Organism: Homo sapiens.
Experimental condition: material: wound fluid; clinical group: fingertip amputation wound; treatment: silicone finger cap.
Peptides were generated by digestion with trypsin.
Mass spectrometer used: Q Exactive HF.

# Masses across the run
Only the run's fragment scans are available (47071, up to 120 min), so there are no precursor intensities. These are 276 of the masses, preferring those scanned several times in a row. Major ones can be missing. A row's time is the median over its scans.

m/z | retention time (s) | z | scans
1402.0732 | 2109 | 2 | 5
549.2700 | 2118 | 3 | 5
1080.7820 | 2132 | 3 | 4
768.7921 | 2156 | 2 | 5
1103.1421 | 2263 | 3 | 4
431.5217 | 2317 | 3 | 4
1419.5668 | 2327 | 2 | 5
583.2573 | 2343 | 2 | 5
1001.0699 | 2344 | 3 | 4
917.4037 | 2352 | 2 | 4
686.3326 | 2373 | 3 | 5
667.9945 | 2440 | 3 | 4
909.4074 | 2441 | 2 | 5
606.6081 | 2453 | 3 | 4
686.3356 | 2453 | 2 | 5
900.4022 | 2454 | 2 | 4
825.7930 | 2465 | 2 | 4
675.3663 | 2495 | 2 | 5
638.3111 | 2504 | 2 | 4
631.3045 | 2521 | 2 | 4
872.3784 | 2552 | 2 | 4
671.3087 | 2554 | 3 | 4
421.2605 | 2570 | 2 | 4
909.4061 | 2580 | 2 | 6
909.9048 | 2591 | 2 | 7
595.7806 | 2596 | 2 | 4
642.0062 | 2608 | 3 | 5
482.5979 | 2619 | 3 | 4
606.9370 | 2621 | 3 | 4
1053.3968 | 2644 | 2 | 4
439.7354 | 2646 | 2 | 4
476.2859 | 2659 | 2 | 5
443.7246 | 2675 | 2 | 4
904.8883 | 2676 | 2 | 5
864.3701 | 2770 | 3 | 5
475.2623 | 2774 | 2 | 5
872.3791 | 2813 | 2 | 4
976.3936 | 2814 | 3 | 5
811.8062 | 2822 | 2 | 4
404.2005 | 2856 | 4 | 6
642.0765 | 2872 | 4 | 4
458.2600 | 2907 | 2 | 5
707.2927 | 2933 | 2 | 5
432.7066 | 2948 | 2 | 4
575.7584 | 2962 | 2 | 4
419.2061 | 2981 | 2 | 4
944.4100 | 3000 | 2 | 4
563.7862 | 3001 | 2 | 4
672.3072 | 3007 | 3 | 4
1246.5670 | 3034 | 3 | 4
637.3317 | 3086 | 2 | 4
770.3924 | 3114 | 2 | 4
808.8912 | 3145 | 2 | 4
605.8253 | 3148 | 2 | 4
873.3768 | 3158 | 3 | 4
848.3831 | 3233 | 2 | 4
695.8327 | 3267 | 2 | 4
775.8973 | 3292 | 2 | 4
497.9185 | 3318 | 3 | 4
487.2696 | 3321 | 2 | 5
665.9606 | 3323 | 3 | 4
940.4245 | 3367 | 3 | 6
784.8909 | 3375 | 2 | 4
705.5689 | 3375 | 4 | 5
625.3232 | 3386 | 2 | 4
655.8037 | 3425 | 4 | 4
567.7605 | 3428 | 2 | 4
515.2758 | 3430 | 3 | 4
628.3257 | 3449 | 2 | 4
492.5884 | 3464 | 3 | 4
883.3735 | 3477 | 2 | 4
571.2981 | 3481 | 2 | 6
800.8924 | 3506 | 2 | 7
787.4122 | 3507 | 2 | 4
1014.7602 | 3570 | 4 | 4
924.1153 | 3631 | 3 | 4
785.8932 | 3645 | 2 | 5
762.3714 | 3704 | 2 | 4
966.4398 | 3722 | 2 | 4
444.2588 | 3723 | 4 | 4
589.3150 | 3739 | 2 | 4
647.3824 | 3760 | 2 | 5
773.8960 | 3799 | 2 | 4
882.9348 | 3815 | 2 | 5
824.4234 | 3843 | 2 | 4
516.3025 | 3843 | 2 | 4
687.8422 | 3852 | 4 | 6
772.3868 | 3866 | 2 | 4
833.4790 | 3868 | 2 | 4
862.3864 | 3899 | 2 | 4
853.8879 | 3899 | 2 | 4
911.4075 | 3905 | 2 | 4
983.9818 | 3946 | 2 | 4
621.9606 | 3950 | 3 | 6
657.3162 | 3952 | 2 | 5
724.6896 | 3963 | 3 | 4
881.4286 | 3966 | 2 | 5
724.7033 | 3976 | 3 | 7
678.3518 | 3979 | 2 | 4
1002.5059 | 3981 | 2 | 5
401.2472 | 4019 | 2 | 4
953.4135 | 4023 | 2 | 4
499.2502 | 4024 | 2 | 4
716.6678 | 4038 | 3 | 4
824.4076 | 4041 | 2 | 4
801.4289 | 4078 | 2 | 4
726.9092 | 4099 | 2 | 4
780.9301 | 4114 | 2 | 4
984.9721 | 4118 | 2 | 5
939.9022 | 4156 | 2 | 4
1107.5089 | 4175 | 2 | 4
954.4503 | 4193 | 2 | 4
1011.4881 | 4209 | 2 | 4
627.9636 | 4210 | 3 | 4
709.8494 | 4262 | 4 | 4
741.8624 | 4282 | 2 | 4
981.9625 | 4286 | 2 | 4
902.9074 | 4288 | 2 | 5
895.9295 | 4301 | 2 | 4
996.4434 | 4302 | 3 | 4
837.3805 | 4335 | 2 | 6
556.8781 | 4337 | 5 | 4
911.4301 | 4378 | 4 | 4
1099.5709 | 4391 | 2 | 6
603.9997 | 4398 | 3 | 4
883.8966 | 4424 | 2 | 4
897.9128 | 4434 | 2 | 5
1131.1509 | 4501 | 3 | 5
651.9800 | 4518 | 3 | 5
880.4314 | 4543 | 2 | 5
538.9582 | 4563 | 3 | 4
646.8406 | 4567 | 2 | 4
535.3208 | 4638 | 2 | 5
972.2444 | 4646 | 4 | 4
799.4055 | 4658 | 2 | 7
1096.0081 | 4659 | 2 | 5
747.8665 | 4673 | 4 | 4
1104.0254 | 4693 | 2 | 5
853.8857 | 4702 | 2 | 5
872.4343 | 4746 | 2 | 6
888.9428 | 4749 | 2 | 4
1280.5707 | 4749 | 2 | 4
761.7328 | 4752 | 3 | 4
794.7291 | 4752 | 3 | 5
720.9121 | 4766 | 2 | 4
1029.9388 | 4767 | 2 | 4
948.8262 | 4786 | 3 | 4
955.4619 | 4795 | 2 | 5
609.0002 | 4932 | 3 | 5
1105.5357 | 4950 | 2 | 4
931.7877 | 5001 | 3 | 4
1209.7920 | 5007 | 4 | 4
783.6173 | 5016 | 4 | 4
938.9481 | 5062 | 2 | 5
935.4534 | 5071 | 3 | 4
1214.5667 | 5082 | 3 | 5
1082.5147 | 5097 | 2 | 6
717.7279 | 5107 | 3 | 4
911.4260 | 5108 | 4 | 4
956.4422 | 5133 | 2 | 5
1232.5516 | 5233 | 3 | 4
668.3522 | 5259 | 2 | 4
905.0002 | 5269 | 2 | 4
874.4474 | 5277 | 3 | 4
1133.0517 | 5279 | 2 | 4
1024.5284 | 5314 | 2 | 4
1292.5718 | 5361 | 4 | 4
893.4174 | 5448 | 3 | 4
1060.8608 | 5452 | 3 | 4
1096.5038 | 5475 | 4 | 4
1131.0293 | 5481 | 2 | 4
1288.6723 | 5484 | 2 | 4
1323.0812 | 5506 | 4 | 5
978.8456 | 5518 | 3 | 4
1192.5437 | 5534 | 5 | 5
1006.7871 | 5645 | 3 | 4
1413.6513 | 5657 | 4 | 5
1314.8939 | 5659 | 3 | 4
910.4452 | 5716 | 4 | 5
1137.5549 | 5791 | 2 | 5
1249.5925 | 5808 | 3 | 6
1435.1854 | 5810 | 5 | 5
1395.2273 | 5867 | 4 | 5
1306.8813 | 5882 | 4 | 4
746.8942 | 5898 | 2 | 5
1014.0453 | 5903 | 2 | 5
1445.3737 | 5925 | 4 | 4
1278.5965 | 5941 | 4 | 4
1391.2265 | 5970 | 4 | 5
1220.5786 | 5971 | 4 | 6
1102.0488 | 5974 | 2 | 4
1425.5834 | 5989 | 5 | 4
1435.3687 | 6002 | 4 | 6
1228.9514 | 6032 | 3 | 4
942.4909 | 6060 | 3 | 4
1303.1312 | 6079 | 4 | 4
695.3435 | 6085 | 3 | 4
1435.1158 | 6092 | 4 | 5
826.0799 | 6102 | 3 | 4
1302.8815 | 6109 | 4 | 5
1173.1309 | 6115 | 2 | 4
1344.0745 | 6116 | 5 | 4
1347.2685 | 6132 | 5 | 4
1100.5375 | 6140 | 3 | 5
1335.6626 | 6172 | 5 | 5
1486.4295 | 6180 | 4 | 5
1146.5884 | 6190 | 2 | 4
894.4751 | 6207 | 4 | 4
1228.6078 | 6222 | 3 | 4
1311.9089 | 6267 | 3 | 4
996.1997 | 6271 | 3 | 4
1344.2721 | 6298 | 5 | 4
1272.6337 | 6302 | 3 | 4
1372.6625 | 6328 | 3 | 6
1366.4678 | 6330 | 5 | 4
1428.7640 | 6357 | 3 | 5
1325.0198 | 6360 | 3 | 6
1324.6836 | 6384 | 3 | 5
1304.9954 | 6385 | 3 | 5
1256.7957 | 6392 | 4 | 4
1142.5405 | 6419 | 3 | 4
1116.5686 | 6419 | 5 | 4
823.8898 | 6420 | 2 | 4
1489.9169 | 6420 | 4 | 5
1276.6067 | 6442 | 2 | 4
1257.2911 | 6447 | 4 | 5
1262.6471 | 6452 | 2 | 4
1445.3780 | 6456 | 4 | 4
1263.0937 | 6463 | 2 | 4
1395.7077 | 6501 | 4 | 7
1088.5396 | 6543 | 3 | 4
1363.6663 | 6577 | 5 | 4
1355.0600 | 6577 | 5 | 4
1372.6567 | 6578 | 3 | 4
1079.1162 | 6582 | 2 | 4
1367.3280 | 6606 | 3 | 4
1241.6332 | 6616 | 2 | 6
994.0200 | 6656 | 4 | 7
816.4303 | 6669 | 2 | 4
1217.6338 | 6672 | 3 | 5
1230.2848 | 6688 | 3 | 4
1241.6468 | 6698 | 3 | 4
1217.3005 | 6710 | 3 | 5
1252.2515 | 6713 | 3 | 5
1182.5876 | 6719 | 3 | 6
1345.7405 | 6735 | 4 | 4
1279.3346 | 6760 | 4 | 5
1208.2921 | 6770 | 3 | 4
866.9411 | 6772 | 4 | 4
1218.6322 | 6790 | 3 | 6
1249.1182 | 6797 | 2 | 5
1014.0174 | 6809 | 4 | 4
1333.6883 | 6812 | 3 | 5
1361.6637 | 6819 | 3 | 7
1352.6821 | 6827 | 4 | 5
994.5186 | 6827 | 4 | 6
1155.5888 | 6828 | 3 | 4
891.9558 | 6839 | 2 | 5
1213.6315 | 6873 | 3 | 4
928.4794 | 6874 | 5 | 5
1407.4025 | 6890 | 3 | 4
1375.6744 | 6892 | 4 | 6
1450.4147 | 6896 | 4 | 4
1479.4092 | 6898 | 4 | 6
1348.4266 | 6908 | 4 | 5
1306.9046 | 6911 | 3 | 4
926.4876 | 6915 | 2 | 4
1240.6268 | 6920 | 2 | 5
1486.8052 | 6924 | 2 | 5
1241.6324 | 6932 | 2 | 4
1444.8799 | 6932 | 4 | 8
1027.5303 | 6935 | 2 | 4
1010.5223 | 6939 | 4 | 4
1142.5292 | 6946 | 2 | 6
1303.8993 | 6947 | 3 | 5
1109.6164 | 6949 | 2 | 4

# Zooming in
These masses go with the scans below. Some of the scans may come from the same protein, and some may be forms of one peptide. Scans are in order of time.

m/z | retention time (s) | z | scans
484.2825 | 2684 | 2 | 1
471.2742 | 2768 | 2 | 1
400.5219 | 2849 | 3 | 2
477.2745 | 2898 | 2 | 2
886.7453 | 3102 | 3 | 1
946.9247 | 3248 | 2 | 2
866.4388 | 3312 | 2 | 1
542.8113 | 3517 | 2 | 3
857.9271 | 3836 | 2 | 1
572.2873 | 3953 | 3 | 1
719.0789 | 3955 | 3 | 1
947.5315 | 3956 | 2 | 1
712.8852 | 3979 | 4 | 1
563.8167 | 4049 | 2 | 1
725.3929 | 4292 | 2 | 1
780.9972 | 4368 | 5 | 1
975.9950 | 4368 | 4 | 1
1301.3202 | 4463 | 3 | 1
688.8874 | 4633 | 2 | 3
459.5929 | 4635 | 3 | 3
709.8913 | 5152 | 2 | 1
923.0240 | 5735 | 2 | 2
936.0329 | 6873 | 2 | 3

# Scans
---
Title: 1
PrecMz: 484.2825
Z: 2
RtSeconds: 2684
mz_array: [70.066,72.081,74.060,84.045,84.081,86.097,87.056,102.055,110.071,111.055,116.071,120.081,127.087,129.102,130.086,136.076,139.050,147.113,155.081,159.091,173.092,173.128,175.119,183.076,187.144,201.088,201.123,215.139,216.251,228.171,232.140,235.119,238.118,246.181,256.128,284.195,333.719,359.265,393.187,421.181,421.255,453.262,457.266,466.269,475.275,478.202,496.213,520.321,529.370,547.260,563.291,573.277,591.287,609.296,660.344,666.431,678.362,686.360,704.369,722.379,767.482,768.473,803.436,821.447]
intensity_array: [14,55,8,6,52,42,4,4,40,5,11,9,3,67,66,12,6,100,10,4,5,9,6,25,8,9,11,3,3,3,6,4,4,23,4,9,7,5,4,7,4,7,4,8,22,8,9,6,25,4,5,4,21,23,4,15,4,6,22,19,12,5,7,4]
Best candidate: (+42.01)-TGTHGLLVK
P(correct): 0.90
Protein: Alpha-2-macroglobulin (A2M, P01023)
Identified fragments: V immonium 72.081, T immonium 74.060, K-NH3 immonium 84.081, L/I immonium 86.097, H immonium 110.071, a1 116.071, y1-H2O 129.102, y1-NH3 130.086, y1 147.113, a2 173.092, b2-H2O 183.076, b2 201.088, y2-H2O 228.171, y2 246.181, int. GLL 284.195, y6^2 333.719, y3 359.265, b4-H2O 421.181, int. HGLL 421.255, precursor-H2O^2 475.275, b5-H2O 478.202, b5 496.213, y5 529.370, b6-H2O 591.287, b6 609.296, y6 666.431, b7-H2O 704.369, b7 722.379, y7 767.482, b8-H2O 803.436, b8 821.447

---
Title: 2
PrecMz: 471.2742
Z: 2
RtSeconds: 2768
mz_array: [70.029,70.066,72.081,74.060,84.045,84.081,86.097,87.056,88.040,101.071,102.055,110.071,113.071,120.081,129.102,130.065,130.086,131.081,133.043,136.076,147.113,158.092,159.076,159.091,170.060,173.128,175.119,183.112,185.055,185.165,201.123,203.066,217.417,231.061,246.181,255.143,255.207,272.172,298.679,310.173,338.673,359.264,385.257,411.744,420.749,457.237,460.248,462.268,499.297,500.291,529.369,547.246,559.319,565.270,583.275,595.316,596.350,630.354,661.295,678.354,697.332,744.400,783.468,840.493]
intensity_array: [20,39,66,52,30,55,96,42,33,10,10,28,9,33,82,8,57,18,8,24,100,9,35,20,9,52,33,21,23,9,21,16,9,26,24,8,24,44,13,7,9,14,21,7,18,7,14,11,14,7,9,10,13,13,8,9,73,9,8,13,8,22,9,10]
Against scan 1, this peptide measures about 26.02 Da lighter. Recurring here: that scan's y1, y2, y3 and y5.
Best candidate: TGTH(+15.99)GLLVK
P(correct): 0.75
Protein: Alpha-2-macroglobulin (A2M, P01023), if the peptide is right
Identified fragments: V immonium 72.081, a1 74.060, K-NH3 immonium 84.081, L/I immonium 86.097, H immonium 110.071, y1-H2O 129.102, y1-NH3 130.086, a2 131.081, y1 147.113, b2 159.076, y2 246.181, y3 359.264, y8-H2O^2 411.744, y8^2 420.749, precursor-H2O^2 462.268, y5 529.369, b6-H2O 565.270, b7-H2O 678.354, y7 783.468, y8 840.493

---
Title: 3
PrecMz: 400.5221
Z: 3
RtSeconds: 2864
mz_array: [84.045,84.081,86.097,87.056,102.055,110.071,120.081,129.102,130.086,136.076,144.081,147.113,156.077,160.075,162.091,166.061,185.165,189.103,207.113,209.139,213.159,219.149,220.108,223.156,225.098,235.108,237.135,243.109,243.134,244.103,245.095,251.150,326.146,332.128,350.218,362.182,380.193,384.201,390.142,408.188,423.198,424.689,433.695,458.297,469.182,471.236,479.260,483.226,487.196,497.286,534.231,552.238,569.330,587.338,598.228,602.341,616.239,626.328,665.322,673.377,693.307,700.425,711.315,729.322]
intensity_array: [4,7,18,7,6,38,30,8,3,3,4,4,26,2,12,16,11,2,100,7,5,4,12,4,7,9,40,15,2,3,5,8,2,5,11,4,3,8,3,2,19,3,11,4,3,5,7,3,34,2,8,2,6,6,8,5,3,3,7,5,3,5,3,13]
Best candidate: SFVHLEPM(+15.99)SH
P(correct): 0.98
Protein: Alpha-2-macroglobulin (A2M, P01023)
Identified fragments: E-H2O immonium 84.045, L/I immonium 86.097, E immonium 102.055, H immonium 110.071, F immonium 120.081, y1 156.077, a2 207.113, int. VH-CO 209.139, int. HL-CO 223.156, y2-H2O 225.098, b2 235.108, int. VH 237.135, y2 243.109, int. LE 243.134, y4^2 244.103, int. PM(+15.99) 245.095, int. HL 251.150, y3-CH4SO 326.146, int. PM(+15.99)S 332.128, int. VHL 350.218, int. HLE-H2O 362.182, int. HLE 380.193, int. FVH 384.201, y3 390.142, y4-CH4SO 423.198, y7-H2O^2 424.689, y7^2 433.695, y4-H2O 469.182, b4 471.236, int. VHLE 479.260, y8^2 483.226, y4 487.196, int. FVHL 497.286, y5-CH4SO 552.238, y5-H2O 598.228, y5 616.239, y6-CH4SO 665.322, y6-H2O 711.315, y6 729.322

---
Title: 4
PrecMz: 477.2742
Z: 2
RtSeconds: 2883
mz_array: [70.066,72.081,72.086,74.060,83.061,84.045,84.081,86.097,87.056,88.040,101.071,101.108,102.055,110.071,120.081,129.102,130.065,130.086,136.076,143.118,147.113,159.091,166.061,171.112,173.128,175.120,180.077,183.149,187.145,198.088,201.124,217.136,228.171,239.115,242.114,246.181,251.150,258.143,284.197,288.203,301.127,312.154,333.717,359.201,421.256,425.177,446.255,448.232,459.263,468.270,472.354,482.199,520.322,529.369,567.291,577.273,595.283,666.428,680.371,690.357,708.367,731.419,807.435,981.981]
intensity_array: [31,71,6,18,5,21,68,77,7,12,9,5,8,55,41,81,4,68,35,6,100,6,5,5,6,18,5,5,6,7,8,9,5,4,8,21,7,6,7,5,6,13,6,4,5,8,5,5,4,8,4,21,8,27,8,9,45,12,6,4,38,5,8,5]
Best candidate: TGT(+27.99)HGLLVK
P(correct): 0.45
Other contenders: (+27.99)-TGTHGLLVK, probability 0.35; T(+27.99)GTHGLLVK, probability 0.10
Protein: Alpha-2-macroglobulin (A2M, P01023)
Identified fragments (top candidate): V immonium 72.081, a1 74.060, K-NH3 immonium 84.081, L/I immonium 86.097, K immonium 101.108, H immonium 110.071, y1-H2O 129.102, y1-NH3 130.086, int. GL-CO 143.118, y1 147.113, int. GL 171.112, y2-H2O 228.171, y2 246.181, int. GLL 284.197, y6^2 333.717, int. HGLL 421.256, b4 425.177, precursor-H2O^2 468.270, y4 472.354, b5 482.199, y5 529.369, a6 567.291, b6-H2O 577.273, b6 595.283, y6 666.428, a7 680.371, b7-H2O 690.357, b7 708.367, b8 807.435

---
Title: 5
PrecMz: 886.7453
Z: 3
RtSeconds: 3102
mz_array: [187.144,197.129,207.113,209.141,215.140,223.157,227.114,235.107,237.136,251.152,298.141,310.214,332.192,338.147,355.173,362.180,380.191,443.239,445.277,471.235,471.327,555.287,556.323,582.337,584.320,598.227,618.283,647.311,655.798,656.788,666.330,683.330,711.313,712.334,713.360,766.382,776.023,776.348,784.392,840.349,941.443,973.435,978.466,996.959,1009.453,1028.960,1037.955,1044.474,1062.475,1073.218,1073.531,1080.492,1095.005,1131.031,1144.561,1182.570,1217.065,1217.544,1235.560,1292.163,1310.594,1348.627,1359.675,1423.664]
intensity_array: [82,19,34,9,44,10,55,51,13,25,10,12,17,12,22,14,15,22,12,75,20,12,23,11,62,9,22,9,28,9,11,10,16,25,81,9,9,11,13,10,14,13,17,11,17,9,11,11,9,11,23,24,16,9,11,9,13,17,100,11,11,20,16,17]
Compared with scan 3, this peptide measures about 1458.67 Da heavier. Shared peaks include that scan's b2 and b4. Moved by the same mass, divided by the ion's charge: scan 3's y4^2 to 973.435 (y17^2 here).
Best candidate: SFVHLEPM(+15.99)SHELPC(+57.02)GHTQTVQAH
P(correct): 0.90
Protein: Alpha-2-macroglobulin (A2M, P01023)
Identified fragments: a2 207.113, int. VH-CO 209.141, int. HL-CO 223.157, y2 227.114, b2 235.107, int. VH 237.136, int. HL 251.152, y3-NH3 338.147, y3 355.173, int. HLE-H2O 362.180, int. HLE 380.191, a4 443.239, b4 471.235, y5 555.287, a5 556.323, b5 584.320, int. PM(+15.99)SHE 598.227, y11^2 618.283, b11^2 655.798, int. PM(+15.99)SHEL 711.313, b12^2 712.334, b6 713.360, y7-H2O 766.382, y7 784.392, y17^2 973.435, y9 978.466, y18-H2O^2 1028.960, y18^2 1037.955, b9 1044.474, y11-H2O 1217.544, y11 1235.560, b11 1310.594, y12 1348.627, b12-CH4SO 1359.675, b12 1423.664

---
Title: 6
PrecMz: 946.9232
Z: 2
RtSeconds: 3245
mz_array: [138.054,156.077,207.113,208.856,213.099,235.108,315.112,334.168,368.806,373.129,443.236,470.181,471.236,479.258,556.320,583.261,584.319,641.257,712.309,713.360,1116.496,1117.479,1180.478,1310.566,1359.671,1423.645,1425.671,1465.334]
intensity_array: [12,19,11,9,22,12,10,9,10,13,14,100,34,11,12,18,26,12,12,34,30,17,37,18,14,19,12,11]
Compared with scan 3, the neutral mass is about 693.29 Da heavier. The peaks in common include scan 3's b2, b4 and y1. Shifted by that mass: that scan's y4 to 1180.478 (y10 here).
Best candidate: SFVHLEPM(+15.99)SHELPC(+57.02)GH
P(correct): 0.85
Other contenders: SFVHLEPMSH(+15.99)ELPC(+57.02)GH, probability 0.05
Protein: Alpha-2-macroglobulin (A2M, P01023)
Identified fragments (top candidate): y1 156.077, a2 207.113, y2 213.099, b2 235.108, int. PC(+57.02)G 315.112, y3 373.129, a4 443.236, y4 470.181, b4 471.236, int. VHLE 479.258, a5 556.320, y5 583.261, b5 584.319, y6 712.309, b6 713.360, y10-CH4SO 1116.496, y10 1180.478, b11 1310.566, b12-CH4SO 1359.671, b12 1423.645

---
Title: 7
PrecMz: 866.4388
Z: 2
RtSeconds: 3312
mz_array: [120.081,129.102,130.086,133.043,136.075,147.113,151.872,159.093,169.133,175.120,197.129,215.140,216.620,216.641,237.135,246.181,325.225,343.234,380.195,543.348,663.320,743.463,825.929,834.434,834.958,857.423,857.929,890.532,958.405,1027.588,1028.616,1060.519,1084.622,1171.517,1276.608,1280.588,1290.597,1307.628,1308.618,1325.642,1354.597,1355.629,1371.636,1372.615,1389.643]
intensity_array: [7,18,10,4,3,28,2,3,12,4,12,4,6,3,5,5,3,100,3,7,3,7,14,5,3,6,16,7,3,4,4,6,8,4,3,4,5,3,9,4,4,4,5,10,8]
Best candidate: QEDM(+15.99)KGHFSISIPVK
P(correct): 0.99
Protein: Alpha-2-macroglobulin (A2M, P01023)
Identified fragments: F immonium 120.081, y1-H2O 129.102, y1-NH3 130.086, y1 147.113, int. PV-CO 169.133, int. PV 197.129, y2 246.181, y3-H2O 325.225, y3 343.234, y5 543.348, y7 743.463, precursor-CH4SO^2 834.434, precursor-NH3^2 857.929, y8 890.532, y9 1027.588, y10 1084.622, b10-H2O 1171.517, b12-CH4SO 1325.642, b12-H2O 1371.636, b12-NH3 1372.615, b12 1389.643

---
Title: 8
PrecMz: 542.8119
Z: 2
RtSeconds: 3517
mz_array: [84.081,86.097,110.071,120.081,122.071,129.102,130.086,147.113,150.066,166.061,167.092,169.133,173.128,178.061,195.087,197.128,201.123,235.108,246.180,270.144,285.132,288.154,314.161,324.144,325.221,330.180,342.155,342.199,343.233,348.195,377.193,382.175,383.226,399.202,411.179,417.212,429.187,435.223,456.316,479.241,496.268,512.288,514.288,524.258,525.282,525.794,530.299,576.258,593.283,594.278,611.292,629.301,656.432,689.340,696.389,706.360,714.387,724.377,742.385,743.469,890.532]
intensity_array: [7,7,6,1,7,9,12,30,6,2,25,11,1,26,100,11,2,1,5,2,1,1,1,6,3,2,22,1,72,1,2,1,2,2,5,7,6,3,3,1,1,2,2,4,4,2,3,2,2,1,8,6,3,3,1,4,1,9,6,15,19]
Compared with scan 7, the neutral mass is about 647.25 Da lighter. Shared peaks include scan 7's y1, y2, y3, y7 and y8. Shifted by that mass: scan 7's b12 to 742.385 (b7 here).
Best candidate: GHFSISIPVK
P(correct): 0.99
Protein: Alpha-2-macroglobulin (A2M, P01023)
Identified fragments: K-NH3 immonium 84.081, L/I immonium 86.097, H immonium 110.071, F immonium 120.081, y1-H2O 129.102, y1-NH3 130.086, y1 147.113, a2 167.092, int. PV-CO 169.133, int. SI-CO 173.128, b2 195.087, int. PV 197.128, int. SI 201.123, int. FS 235.108, y2 246.180, int. SIS-H2O 270.144, int. HF 285.132, int. SIS 288.154, a3 314.161, b3-H2O 324.144, y3-H2O 325.221, b3 342.155, y3 343.233, b4-H2O 411.179, b4 429.187, int. FSIS 435.223, y4 456.316, b5-H2O 524.258, b6-H2O 611.292, b6 629.301, y6 656.432, a7 714.387, b7-H2O 724.377, b7 742.385, y7 743.469, y8 890.532

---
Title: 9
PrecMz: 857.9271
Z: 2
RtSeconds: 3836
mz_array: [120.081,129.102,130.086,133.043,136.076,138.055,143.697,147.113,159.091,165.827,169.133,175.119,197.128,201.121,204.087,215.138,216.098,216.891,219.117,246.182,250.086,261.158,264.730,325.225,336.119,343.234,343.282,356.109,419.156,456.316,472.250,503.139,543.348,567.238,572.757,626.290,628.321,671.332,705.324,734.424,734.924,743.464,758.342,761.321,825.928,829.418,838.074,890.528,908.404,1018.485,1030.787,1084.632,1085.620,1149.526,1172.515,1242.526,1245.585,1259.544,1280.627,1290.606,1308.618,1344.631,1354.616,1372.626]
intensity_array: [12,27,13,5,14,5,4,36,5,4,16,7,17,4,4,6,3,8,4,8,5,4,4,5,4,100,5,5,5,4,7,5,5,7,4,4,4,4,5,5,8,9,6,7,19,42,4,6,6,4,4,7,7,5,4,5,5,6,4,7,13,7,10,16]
Compared with scan 7, this peptide measures about 17.02 Da lighter. The peaks in common include scan 7's y1, y2, y3, y5, y7, y8 and y10. Moved by the same mass: that scan's b12 to 1372.626.
Best candidate: (-17.03)-QEDM(+15.99)KGHFSISIPVK
P(correct): 0.99
Protein: Alpha-2-macroglobulin (A2M, P01023)
Identified fragments: F immonium 120.081, y1-H2O 129.102, y1-NH3 130.086, y1 147.113, int. PV-CO 169.133, int. PV 197.128, int. SI 201.121, y2 246.182, y3-H2O 325.225, y3 343.234, b3 356.109, y4 456.316, b4 503.139, y5 543.348, b5-CH4SO 567.238, y7 743.464, b7-CH4SO 761.321, precursor-CH4SO^2 825.928, y8 890.528, y10 1084.632, b10 1172.515, b11-NH3 1242.526, b11 1259.544, b12-CH4SO 1308.618, a12 1344.631, b12-H2O 1354.616, b12 1372.626

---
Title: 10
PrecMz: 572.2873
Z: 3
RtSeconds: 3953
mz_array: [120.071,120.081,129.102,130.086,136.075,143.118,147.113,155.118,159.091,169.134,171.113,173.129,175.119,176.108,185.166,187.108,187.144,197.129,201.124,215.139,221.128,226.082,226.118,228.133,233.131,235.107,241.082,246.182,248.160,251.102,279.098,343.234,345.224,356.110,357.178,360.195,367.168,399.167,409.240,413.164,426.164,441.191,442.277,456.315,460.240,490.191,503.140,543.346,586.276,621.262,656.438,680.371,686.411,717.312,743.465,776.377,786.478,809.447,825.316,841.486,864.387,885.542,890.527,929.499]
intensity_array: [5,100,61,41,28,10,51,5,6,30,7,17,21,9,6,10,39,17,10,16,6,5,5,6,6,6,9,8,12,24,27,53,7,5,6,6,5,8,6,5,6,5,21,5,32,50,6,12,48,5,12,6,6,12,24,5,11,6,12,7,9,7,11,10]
Same neutral mass as scan 9, in a different charge state, but 2 min later. Shared peaks include that scan's b4, y1, y2, y3, y4, y5, y7 and y8.
Best candidate: (-17.03)-QEDM(+15.99)KGHFSISIPVK
P(correct): 0.99
Protein: Alpha-2-macroglobulin (A2M, P01023)
Identified fragments: F immonium 120.081, y1-H2O 129.102, y1-NH3 130.086, y1 147.113, b2 241.082, y2 246.182, y3 343.234, b3 356.110, b7^2 413.164, y4 456.315, b4 503.140, y5 543.346, b11-H2O^2 621.262, y6 656.438, y12^2 680.371, y7 743.465, b7 825.316, y8 890.527
Probably mixed in: DYFMPC(+57.02)PGR, charge 2, m/z 571.74; its peaks: y1 175.119, b2 279.098, b3 426.164, y5 586.276, y6 717.312, y7 864.387

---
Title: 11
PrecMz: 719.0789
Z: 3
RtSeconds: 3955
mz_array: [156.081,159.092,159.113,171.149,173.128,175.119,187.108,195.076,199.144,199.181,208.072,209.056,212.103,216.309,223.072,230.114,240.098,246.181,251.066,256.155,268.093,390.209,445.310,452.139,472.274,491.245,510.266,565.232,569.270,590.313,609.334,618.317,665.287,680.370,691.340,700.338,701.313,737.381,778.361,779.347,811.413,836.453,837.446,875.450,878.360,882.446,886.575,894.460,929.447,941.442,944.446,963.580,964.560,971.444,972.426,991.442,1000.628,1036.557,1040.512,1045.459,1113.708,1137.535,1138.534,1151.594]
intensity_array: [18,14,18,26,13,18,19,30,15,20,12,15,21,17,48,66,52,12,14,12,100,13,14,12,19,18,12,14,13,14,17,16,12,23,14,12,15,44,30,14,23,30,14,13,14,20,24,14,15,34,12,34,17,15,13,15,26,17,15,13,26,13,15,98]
Best candidate: TQTVQAHYILNGGTLLGLKK
P(correct): 0.65
Protein: Alpha-2-macroglobulin (A2M, P01023), if the peptide is right
Identified fragments: b2-H2O 212.103, b2 230.114, y4 445.310, y9 886.575, b8 929.447, y18^2 963.580, y10 1000.628, y11 1113.708

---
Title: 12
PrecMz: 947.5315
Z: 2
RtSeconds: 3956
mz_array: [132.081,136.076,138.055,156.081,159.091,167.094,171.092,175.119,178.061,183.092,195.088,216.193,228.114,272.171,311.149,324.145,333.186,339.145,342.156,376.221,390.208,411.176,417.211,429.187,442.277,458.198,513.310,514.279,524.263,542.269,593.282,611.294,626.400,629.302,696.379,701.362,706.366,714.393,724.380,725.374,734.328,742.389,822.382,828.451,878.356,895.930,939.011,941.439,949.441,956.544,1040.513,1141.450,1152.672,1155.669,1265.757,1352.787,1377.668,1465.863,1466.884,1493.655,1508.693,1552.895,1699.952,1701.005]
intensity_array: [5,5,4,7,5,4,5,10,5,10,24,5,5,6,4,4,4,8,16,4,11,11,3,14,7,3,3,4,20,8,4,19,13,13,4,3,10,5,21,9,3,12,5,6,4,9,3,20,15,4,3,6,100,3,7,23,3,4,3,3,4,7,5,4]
Against scan 8, this peptide measures about 809.44 Da heavier. The peaks in common include that scan's b2, b3, b4, b6 and b7. Shifted by that mass: that scan's y1 to 956.544 (y9 here), y3 to 1152.672 (y11 here), y4 to 1265.757 (y12 here), y6 to 1465.863 (y14 here), y7 to 1552.895 (y15 here).
Best candidate: GHFSISIPVKSDIAPVAR
P(correct): 0.99
Protein: Alpha-2-macroglobulin (A2M, P01023)
Identified fragments: a2 167.094, y1 175.119, b2 195.088, b3-H2O 324.145, b3 342.156, b4-H2O 411.176, b4 429.187, y4 442.277, y5 513.310, a5 514.279, b5-H2O 524.263, b5 542.269, b6-H2O 611.294, y6 626.400, b6 629.302, a7 714.393, b7-H2O 724.380, b7 742.389, y8 828.451, precursor-NH3^2 939.011, y9 956.544, y11 1152.672, y12 1265.757, y13 1352.787, y14 1465.863, y15 1552.895, y16 1699.952

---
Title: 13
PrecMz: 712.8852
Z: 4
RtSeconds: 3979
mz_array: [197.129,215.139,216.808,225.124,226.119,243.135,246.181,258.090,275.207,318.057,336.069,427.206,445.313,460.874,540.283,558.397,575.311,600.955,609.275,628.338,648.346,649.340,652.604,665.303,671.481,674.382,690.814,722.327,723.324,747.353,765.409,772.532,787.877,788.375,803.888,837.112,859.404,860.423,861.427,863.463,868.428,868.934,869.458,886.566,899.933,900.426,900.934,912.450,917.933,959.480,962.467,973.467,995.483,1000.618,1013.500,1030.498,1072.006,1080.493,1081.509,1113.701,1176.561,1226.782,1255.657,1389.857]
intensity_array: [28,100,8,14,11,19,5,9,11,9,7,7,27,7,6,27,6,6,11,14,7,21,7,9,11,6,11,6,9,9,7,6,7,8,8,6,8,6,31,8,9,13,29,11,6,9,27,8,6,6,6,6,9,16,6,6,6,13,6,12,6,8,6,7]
Best candidate: ELPC(+57.02)GHTQTVQAHYILNGGTLLGLKK
P(correct): 0.90
Protein: Alpha-2-macroglobulin (A2M, P01023)
Identified fragments: a2 215.139, b2-H2O 225.124, b2 243.135, int. PC(+57.02) 258.090, y2 275.207, y4 445.313, y5 558.397, y6 671.481, y7 772.532, y23^3 837.112, b15-H2O^2 859.404, b15^2 868.428, b15^2 isotope 868.934, y24^3 869.458, y9 886.566, b17-NH3^2 973.467, y10 1000.618, b19-NH3^2 1030.498, y11 1113.701, y12 1226.782, y13 1389.857

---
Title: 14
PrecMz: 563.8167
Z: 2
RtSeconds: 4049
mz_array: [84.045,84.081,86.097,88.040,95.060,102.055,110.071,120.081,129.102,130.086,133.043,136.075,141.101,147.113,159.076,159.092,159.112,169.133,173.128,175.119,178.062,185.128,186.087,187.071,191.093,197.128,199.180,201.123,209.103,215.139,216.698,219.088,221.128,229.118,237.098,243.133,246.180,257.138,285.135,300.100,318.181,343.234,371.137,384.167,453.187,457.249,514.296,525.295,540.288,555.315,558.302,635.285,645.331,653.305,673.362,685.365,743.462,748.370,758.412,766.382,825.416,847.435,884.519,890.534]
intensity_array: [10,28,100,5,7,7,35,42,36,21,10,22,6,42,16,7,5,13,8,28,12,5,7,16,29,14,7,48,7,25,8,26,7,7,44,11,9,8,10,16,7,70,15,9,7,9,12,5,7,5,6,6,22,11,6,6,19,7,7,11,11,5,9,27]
Compared with scan 8, the neutral mass is about 42.01 Da heavier. Recurring here: that scan's y1, y2, y3, y7 and y8. Moved by the same mass: that scan's b2 to 237.098, b3 to 384.167.
Best candidate: (+42.01)-GHFSISIPVK
P(correct): 0.85
Protein: Alpha-2-macroglobulin (A2M, P01023)
Identified fragments: K-NH3 immonium 84.081, L/I immonium 86.097, H immonium 110.071, F immonium 120.081, y1-H2O 129.102, y1-NH3 130.086, y1 147.113, int. PV-CO 169.133, int. SI-CO 173.128, int. PV 197.128, int. SI 201.123, a2 209.103, b2-H2O 219.088, b2 237.098, y2 246.180, int. HF-CO 257.138, int. HF 285.135, y3 343.234, b3 384.167, b4-H2O 453.187, y9^2 514.296, b6-H2O 653.305, y7 743.462, b7-H2O 766.382, y8 890.534

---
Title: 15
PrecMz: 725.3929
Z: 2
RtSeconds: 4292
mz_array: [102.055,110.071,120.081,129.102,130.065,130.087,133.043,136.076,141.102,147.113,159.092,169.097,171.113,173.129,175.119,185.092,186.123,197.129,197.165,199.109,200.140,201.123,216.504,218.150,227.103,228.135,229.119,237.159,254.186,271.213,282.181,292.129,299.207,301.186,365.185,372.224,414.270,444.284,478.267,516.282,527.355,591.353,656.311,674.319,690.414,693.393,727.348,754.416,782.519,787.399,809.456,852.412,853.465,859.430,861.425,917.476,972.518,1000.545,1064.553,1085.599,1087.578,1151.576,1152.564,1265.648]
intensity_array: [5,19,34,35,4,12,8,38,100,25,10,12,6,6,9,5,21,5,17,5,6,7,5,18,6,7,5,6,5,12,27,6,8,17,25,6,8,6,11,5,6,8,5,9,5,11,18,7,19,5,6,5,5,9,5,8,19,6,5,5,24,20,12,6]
Best candidate: K(+57.02)LSFYYLIM(+15.99)AK
P(correct): 0.60
Other contenders: (+57.02)-KLSFYYLIM(+15.99)AK, probability 0.30
Protein: Alpha-2-macroglobulin (A2M, P01023)
Identified fragments (top candidate): F immonium 120.081, y1-H2O 129.102, y1-NH3 130.087, Y immonium 136.076, y1 147.113, y2-H2O 200.140, y2-NH3 201.123, y2 218.150, a2 271.213, b2-NH3 282.181, b2 299.207, y3-CH4SO 301.186, y3 365.185, y4-CH4SO 414.270, y4 478.267, b4-NH3 516.282, y5-CH4SO 527.355, y5 591.353, y6-CH4SO 690.414, precursor-CH4SO^2 693.393, y6 754.416, b6 859.430, y7 917.476, b7 972.518, y8-CH4SO 1000.545, y8 1064.553, b8 1085.599, y9-CH4SO 1087.578, y9 1151.576

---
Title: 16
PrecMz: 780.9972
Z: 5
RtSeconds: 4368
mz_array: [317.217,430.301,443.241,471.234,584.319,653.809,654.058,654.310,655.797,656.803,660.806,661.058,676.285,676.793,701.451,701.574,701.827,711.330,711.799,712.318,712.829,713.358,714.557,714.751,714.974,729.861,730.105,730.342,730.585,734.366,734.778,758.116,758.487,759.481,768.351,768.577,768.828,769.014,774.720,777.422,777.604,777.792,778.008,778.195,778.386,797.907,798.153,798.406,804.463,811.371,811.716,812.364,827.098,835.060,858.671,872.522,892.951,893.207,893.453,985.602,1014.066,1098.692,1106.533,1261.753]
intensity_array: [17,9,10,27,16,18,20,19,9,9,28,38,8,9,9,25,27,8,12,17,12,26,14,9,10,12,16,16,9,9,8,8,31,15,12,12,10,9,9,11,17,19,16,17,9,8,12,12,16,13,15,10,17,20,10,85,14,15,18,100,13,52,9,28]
Against scan 5, this peptide measures about 1242.74 Da heavier. Shared peaks include that scan's b4, b5, b6 and b11^2.
Best candidate: SFVHLEPM(+15.99)SHELPC(+57.02)GHTQTVQAHYILNGGTLLGLK
P(correct): 0.90
Protein: Alpha-2-macroglobulin (A2M, P01023)
Identified fragments: y3 317.217, y4 430.301, a4 443.241, b4 471.234, b5 584.319, b11^2 655.797, y7 701.451, b6 713.358, y8 758.487, precursor-NH3^5 777.604, b21^3 811.371, b22^3 835.060, y9 872.522, b8-CH4SO 893.453, y10 985.602, y19^2 1014.066, y11 1098.692, y30^3 1106.533, y12 1261.753

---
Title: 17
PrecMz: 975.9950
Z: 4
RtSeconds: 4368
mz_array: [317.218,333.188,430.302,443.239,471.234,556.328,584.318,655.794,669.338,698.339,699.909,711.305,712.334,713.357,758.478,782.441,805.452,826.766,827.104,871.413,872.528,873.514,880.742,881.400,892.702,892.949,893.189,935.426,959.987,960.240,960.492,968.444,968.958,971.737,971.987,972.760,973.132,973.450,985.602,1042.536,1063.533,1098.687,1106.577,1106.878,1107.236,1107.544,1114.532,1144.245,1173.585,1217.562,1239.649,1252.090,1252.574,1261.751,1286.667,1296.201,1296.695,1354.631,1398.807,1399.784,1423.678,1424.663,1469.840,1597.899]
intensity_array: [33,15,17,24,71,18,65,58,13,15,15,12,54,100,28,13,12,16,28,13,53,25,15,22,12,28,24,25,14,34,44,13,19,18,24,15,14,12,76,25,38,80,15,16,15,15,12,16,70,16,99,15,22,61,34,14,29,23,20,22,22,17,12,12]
Same neutral mass as scan 16, at another charge and at about the same time. Shared peaks include that scan's b11^2, y3, y4, y8, y9, y10, y11 and y12.
Best candidate: SFVHLEPM(+15.99)SHELPC(+57.02)GHTQTVQAHYILNGGTLLGLK
P(correct): 0.90
Protein: Alpha-2-macroglobulin (A2M, P01023)
Identified fragments: y3 317.218, y4 430.302, a4 443.239, b4 471.234, b5 584.318, b11^2 655.794, y13^2 699.909, b12^2 712.334, b6 713.357, y8 758.478, y23^3 826.766, y23^3 isotope 827.104, y9 872.528, b23^3 880.742, y32^4 892.702, y32^4 isotope 892.949, precursor-CH4SO^4 959.987, precursor-CH4SO^4 isotope 960.240, precursor-CH4SO^4 2nd isotope 960.492, precursor-NH3^4 971.737, precursor-NH3^4 isotope 971.987, y10 985.602, y29^3 1063.533, y11 1098.687, y31^3 1144.245, y23^2 1239.649, b22^2 1252.090, y12 1261.751, y24^2 1296.201, y24^2 isotope 1296.695, y13 1398.807, b12 1423.678, y14 1469.840, y15 1597.899

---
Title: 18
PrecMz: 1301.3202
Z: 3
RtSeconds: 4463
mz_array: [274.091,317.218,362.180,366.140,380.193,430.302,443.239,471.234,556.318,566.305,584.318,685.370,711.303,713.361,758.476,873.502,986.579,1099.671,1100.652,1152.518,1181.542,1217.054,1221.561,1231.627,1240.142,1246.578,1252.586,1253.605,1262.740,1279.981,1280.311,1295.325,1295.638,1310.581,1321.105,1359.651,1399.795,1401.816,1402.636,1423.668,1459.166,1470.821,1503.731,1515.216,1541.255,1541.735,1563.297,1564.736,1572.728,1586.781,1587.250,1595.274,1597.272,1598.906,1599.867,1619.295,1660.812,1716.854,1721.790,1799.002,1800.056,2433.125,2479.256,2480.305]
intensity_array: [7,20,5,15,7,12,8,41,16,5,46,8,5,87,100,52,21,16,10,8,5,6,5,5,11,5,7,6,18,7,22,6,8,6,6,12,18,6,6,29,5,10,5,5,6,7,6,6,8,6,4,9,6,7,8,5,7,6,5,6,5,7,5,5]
Relative to scan 17, this peptide measures about 0.99 Da heavier. The peaks in common include scan 17's b4, b5, b6, b12, y3, y4 and y8. Shifted by that mass: that scan's y9 to 873.502, y10 to 986.579, y11 to 1099.671, y12 to 1262.740, y13 to 1399.795.
Best candidate: SFVHLEPM(+15.99)SHELPC(+57.02)GHTQTVQAHYILN(+0.98)GGTLLGLK
P(correct): 0.85
Other contenders: SFVHLEPMSH(+15.99)ELPC(+57.02)GHTQTVQAHYILN(+0.98)GGTLLGLK, probability 0.05
Protein: Alpha-2-macroglobulin (A2M, P01023)
Identified fragments (top candidate): y3 317.218, int. HLE-H2O 362.180, int. HLE 380.193, y4 430.302, a4 443.239, b4 471.234, b5-H2O 566.305, b5 584.318, a6 685.370, b6 713.361, y8 758.476, y9 873.502, y10 986.579, y11 1099.671, b20^2 1152.518, b10 1181.542, y23-NH3^2 1231.627, y23^2 1240.142, b11-CH4SO 1246.578, y12 1262.740, precursor-CH4SO^3 1279.981, precursor-CH4SO^3 isotope 1280.311, precursor-H2O^3 1295.325, precursor-NH3^3 1295.638, b11 1310.581, y13 1399.795, b12 1423.668, y14 1470.821, b26^2 1515.216, b27^2 1572.728, y29-NH3^2 1586.781, y15 1598.906, y17 1799.002, y23 2479.256

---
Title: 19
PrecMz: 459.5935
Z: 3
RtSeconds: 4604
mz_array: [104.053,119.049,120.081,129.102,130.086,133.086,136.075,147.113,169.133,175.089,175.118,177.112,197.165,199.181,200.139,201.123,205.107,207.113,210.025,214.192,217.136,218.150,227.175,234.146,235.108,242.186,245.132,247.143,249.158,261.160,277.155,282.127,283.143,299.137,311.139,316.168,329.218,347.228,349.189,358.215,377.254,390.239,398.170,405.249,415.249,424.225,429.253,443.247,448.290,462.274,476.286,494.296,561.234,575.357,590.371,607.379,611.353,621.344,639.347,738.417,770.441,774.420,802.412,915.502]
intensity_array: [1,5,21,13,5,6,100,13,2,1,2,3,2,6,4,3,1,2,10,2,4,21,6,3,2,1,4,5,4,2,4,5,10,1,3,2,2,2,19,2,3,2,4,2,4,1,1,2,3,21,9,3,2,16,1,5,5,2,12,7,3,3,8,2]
Best candidate: KLSFYYLIMAK
P(correct): 0.99
Protein: Alpha-2-macroglobulin (A2M, P01023)
Identified fragments: M immonium 104.053, F immonium 120.081, y1-H2O 129.102, y1-NH3 130.086, Y immonium 136.075, y1 147.113, int. LI-CO 199.181, y2-H2O 200.139, y2-NH3 201.123, int. SF-CO 207.113, a2 214.192, int. IM-CO 217.136, y2 218.150, int. LI 227.175, int. SF 235.108, b2 242.186, int. IM 245.132, int. YL-CO 249.158, int. YL 277.155, int. IMA 316.168, b3 329.218, y3 349.189, int. LIM 358.215, int. YLI 390.239, int. SFY 398.170, int. LIMA 429.253, a4 448.290, y4 462.274, b4 476.286, int. SFYY 561.234, y5 575.357, a5 611.353, b5-H2O 621.344, b5 639.347, y6 738.417, a6 774.420, b6 802.412, b7 915.502
Probably mixed in: FYLFLSK, charge 2, m/z 459.26; its peaks: y2 234.146, b2 311.139, y3 347.228, b3 424.225, y4 494.296, y5 607.379, y6 770.441

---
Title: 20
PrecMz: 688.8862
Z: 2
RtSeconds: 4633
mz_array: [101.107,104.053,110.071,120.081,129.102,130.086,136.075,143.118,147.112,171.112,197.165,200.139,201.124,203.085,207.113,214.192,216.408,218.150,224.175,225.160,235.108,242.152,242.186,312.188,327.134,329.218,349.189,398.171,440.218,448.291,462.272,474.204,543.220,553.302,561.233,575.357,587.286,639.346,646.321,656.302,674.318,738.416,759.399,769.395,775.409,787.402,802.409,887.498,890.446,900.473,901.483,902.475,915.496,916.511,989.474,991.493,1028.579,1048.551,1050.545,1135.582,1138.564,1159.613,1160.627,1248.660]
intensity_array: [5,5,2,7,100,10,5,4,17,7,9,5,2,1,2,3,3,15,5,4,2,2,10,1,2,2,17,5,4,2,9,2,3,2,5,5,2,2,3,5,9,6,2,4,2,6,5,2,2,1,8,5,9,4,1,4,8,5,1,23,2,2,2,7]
The same neutral mass as scan 19, at another charge and at about the same time. Shared peaks include that scan's b6, b7, y1, y2, y3, y4, y5 and y6.
Best candidate: KLSFYYLIMAK
P(correct): 0.99
Protein: Alpha-2-macroglobulin (A2M, P01023)
Identified fragments: a1 101.107, M immonium 104.053, F immonium 120.081, y1-H2O 129.102, y1-NH3 130.086, Y immonium 136.075, y1 147.112, y2-H2O 200.139, y2-NH3 201.124, int. MA 203.085, int. SF-CO 207.113, a2 214.192, y2 218.150, b2-H2O 224.175, b2-NH3 225.160, int. SF 235.108, b2 242.186, b3-NH3 312.188, int. YY 327.134, b3 329.218, y3 349.189, int. SFY 398.171, int. YYL 440.218, y4 462.272, int. FYY 474.204, int. YYLI 553.302, int. SFYY 561.233, y5 575.357, int. FYYL 587.286, b5 639.346, y6 738.416, b6 802.409, a7 887.498, y7 901.483, b7 915.496, b8 1028.579, y8 1048.551, y9 1135.582, b9 1159.613, y10 1248.660

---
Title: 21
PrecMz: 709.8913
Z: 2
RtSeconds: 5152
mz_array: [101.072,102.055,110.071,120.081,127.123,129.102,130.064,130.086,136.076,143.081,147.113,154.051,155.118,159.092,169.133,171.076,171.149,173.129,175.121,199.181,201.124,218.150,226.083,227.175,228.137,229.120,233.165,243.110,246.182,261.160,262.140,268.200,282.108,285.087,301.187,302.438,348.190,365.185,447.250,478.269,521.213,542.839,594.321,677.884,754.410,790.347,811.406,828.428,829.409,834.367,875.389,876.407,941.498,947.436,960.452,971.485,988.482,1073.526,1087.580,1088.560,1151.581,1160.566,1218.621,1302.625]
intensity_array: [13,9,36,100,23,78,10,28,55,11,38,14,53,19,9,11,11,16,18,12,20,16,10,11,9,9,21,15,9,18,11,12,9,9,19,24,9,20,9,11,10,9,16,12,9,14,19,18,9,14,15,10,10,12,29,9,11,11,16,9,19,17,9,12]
Best candidate: (+26.02)-KLSFYYLIM(+15.99)AK
P(correct): 0.85
Protein: Alpha-2-macroglobulin (A2M, P01023)
Identified fragments: F immonium 120.081, a1 127.123, y1-H2O 129.102, y1-NH3 130.086, Y immonium 136.076, y1 147.113, b1 155.118, y2-NH3 201.124, y2 218.150, b2 268.200, y3-CH4SO 301.187, int. LSF 348.190, y3 365.185, y4 478.269, y6 754.410, b6-NH3 811.406, b6 828.428, y9-CH4SO 1087.580, y9 1151.581

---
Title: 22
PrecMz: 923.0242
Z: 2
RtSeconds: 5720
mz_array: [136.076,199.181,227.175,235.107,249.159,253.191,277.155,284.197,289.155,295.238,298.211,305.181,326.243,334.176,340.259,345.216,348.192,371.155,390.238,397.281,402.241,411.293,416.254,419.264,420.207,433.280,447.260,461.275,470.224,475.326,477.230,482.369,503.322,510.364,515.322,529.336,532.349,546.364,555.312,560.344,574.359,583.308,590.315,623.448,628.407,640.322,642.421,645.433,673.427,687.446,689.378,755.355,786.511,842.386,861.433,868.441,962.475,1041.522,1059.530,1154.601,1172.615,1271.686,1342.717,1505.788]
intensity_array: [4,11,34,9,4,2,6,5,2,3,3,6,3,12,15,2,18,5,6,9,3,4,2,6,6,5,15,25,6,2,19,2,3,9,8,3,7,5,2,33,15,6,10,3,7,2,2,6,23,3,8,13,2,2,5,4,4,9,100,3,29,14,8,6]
Best candidate: LLIYAVLPTGDVIGDSAK
P(correct): 0.99
Protein: Alpha-2-macroglobulin (A2M, P01023)
Identified fragments: Y immonium 136.076, a2 199.181, b2 227.175, int. YA 235.107, int. IY-CO 249.159, int. IY 277.155, int. AVL 284.197, y3 305.181, int. YAV 334.176, b3 340.259, int. IYA 348.192, int. PTGD 371.155, int. LIY 390.238, y4 420.207, int. IYAV 447.260, int. LIYA 461.275, int. PTGDV 470.224, a4 475.326, y5 477.230, b4 503.322, a5 546.364, b5 574.359, int. PTGDVI 583.308, y6 590.315, a6 645.433, b6 673.427, y7 689.378, b7 786.511, y9 861.433, y10 962.475, y11-H2O 1041.522, y11 1059.530, y12-H2O 1154.601, y12 1172.615, y13 1271.686, y14 1342.717, y15 1505.788

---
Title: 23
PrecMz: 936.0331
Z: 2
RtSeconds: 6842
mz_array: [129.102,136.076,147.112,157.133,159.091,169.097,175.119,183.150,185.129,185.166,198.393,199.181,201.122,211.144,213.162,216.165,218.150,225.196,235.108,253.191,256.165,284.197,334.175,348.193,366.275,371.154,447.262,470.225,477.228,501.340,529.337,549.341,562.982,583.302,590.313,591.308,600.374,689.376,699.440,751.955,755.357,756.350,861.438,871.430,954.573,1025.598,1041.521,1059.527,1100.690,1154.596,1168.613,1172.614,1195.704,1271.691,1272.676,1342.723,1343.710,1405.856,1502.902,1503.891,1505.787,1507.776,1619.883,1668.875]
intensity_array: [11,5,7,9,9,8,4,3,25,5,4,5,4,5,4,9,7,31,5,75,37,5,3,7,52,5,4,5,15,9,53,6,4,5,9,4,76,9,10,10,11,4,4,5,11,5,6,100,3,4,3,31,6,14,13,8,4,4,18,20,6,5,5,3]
Relative to scan 22, the neutral mass is about 26.02 Da heavier. Recurring here: scan 22's y6, y7, y9, y11, y12, y13, y14 and y15. Shifted by that mass: scan 22's b2 to 253.191, b3 to 366.275, b4 to 529.337, b5 to 600.374, b6 to 699.440.
Best candidate: (+26.02)-LLIYAVLPTGDVIGDSAK
P(correct): 0.90
Protein: Alpha-2-macroglobulin (A2M, P01023)
Identified fragments: y1-H2O 129.102, Y immonium 136.076, y1 147.112, int. LP-CO 183.150, y2-NH3 201.122, int. LP 211.144, y2 218.150, a2 225.196, int. YA 235.108, b2 253.191, int. AVL 284.197, int. YAV 334.175, int. IYA 348.193, b3 366.275, int. PTGD 371.154, int. IYAV 447.262, int. PTGDV 470.225, y5 477.228, a4 501.340, b4 529.337, y6 590.313, b5 600.374, y7 689.376, b6 699.440, y9 861.438, y11-H2O 1041.521, y11 1059.527, y12-H2O 1154.596, y12 1172.614, y13 1271.691, y14 1342.723, y15 1505.787

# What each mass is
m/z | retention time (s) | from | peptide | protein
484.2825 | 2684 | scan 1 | (+42.01)-TGTHGLLVK | A2M
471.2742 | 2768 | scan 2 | TGTH(+15.99)GLLVK (uncertain) | A2M, if the peptide is right
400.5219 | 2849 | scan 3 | SFVHLEPM(+15.99)SH | A2M
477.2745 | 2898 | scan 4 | TGT(+27.99)HGLLVK (site uncertain) | A2M
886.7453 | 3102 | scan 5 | SFVHLEPM(+15.99)SHELPC(+57.02)GHTQTVQAH | A2M
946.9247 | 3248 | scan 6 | SFVHLEPM(+15.99)SHELPC(+57.02)GH (site uncertain) | A2M
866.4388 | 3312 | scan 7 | QEDM(+15.99)KGHFSISIPVK | A2M
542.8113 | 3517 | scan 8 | GHFSISIPVK | A2M
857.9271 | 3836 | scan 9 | (-17.03)-QEDM(+15.99)KGHFSISIPVK | A2M
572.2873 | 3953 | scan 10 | (-17.03)-QEDM(+15.99)KGHFSISIPVK | A2M
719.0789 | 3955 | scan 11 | TQTVQAHYILNGGTLLGLKK (uncertain) | A2M, if the peptide is right
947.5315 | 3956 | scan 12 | GHFSISIPVKSDIAPVAR | A2M
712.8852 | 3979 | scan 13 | ELPC(+57.02)GHTQTVQAHYILNGGTLLGLKK | A2M
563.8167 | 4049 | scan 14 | (+42.01)-GHFSISIPVK | A2M
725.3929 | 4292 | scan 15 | K(+57.02)LSFYYLIM(+15.99)AK (site uncertain) | A2M
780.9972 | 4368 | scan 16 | SFVHLEPM(+15.99)SHELPC(+57.02)GHTQTVQAHYILNGGTLLGLK | A2M
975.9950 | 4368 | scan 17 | SFVHLEPM(+15.99)SHELPC(+57.02)GHTQTVQAHYILNGGTLLGLK | A2M
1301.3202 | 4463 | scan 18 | SFVHLEPM(+15.99)SHELPC(+57.02)GHTQTVQAHYILN(+0.98)GGTLLGLK (site uncertain) | A2M
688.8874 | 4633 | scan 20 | KLSFYYLIMAK | A2M
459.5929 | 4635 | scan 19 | KLSFYYLIMAK | A2M
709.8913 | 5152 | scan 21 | (+26.02)-KLSFYYLIM(+15.99)AK | A2M
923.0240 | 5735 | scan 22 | LLIYAVLPTGDVIGDSAK | A2M
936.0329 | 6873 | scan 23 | (+26.02)-LLIYAVLPTGDVIGDSAK | A2M

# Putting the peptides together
- Scans 1, 3, 4, 5, 6, 7, 8, 9, 10, 12, 13, 14, 15, 16, 17, 18, 19, 20, 21, 22 and 23: 11 peptides of Alpha-2-macroglobulin (A2M, P01023). These scans cover residues 457-502 and 508-557 of its 1474 residues. Scans 2 and 11 may belong here too.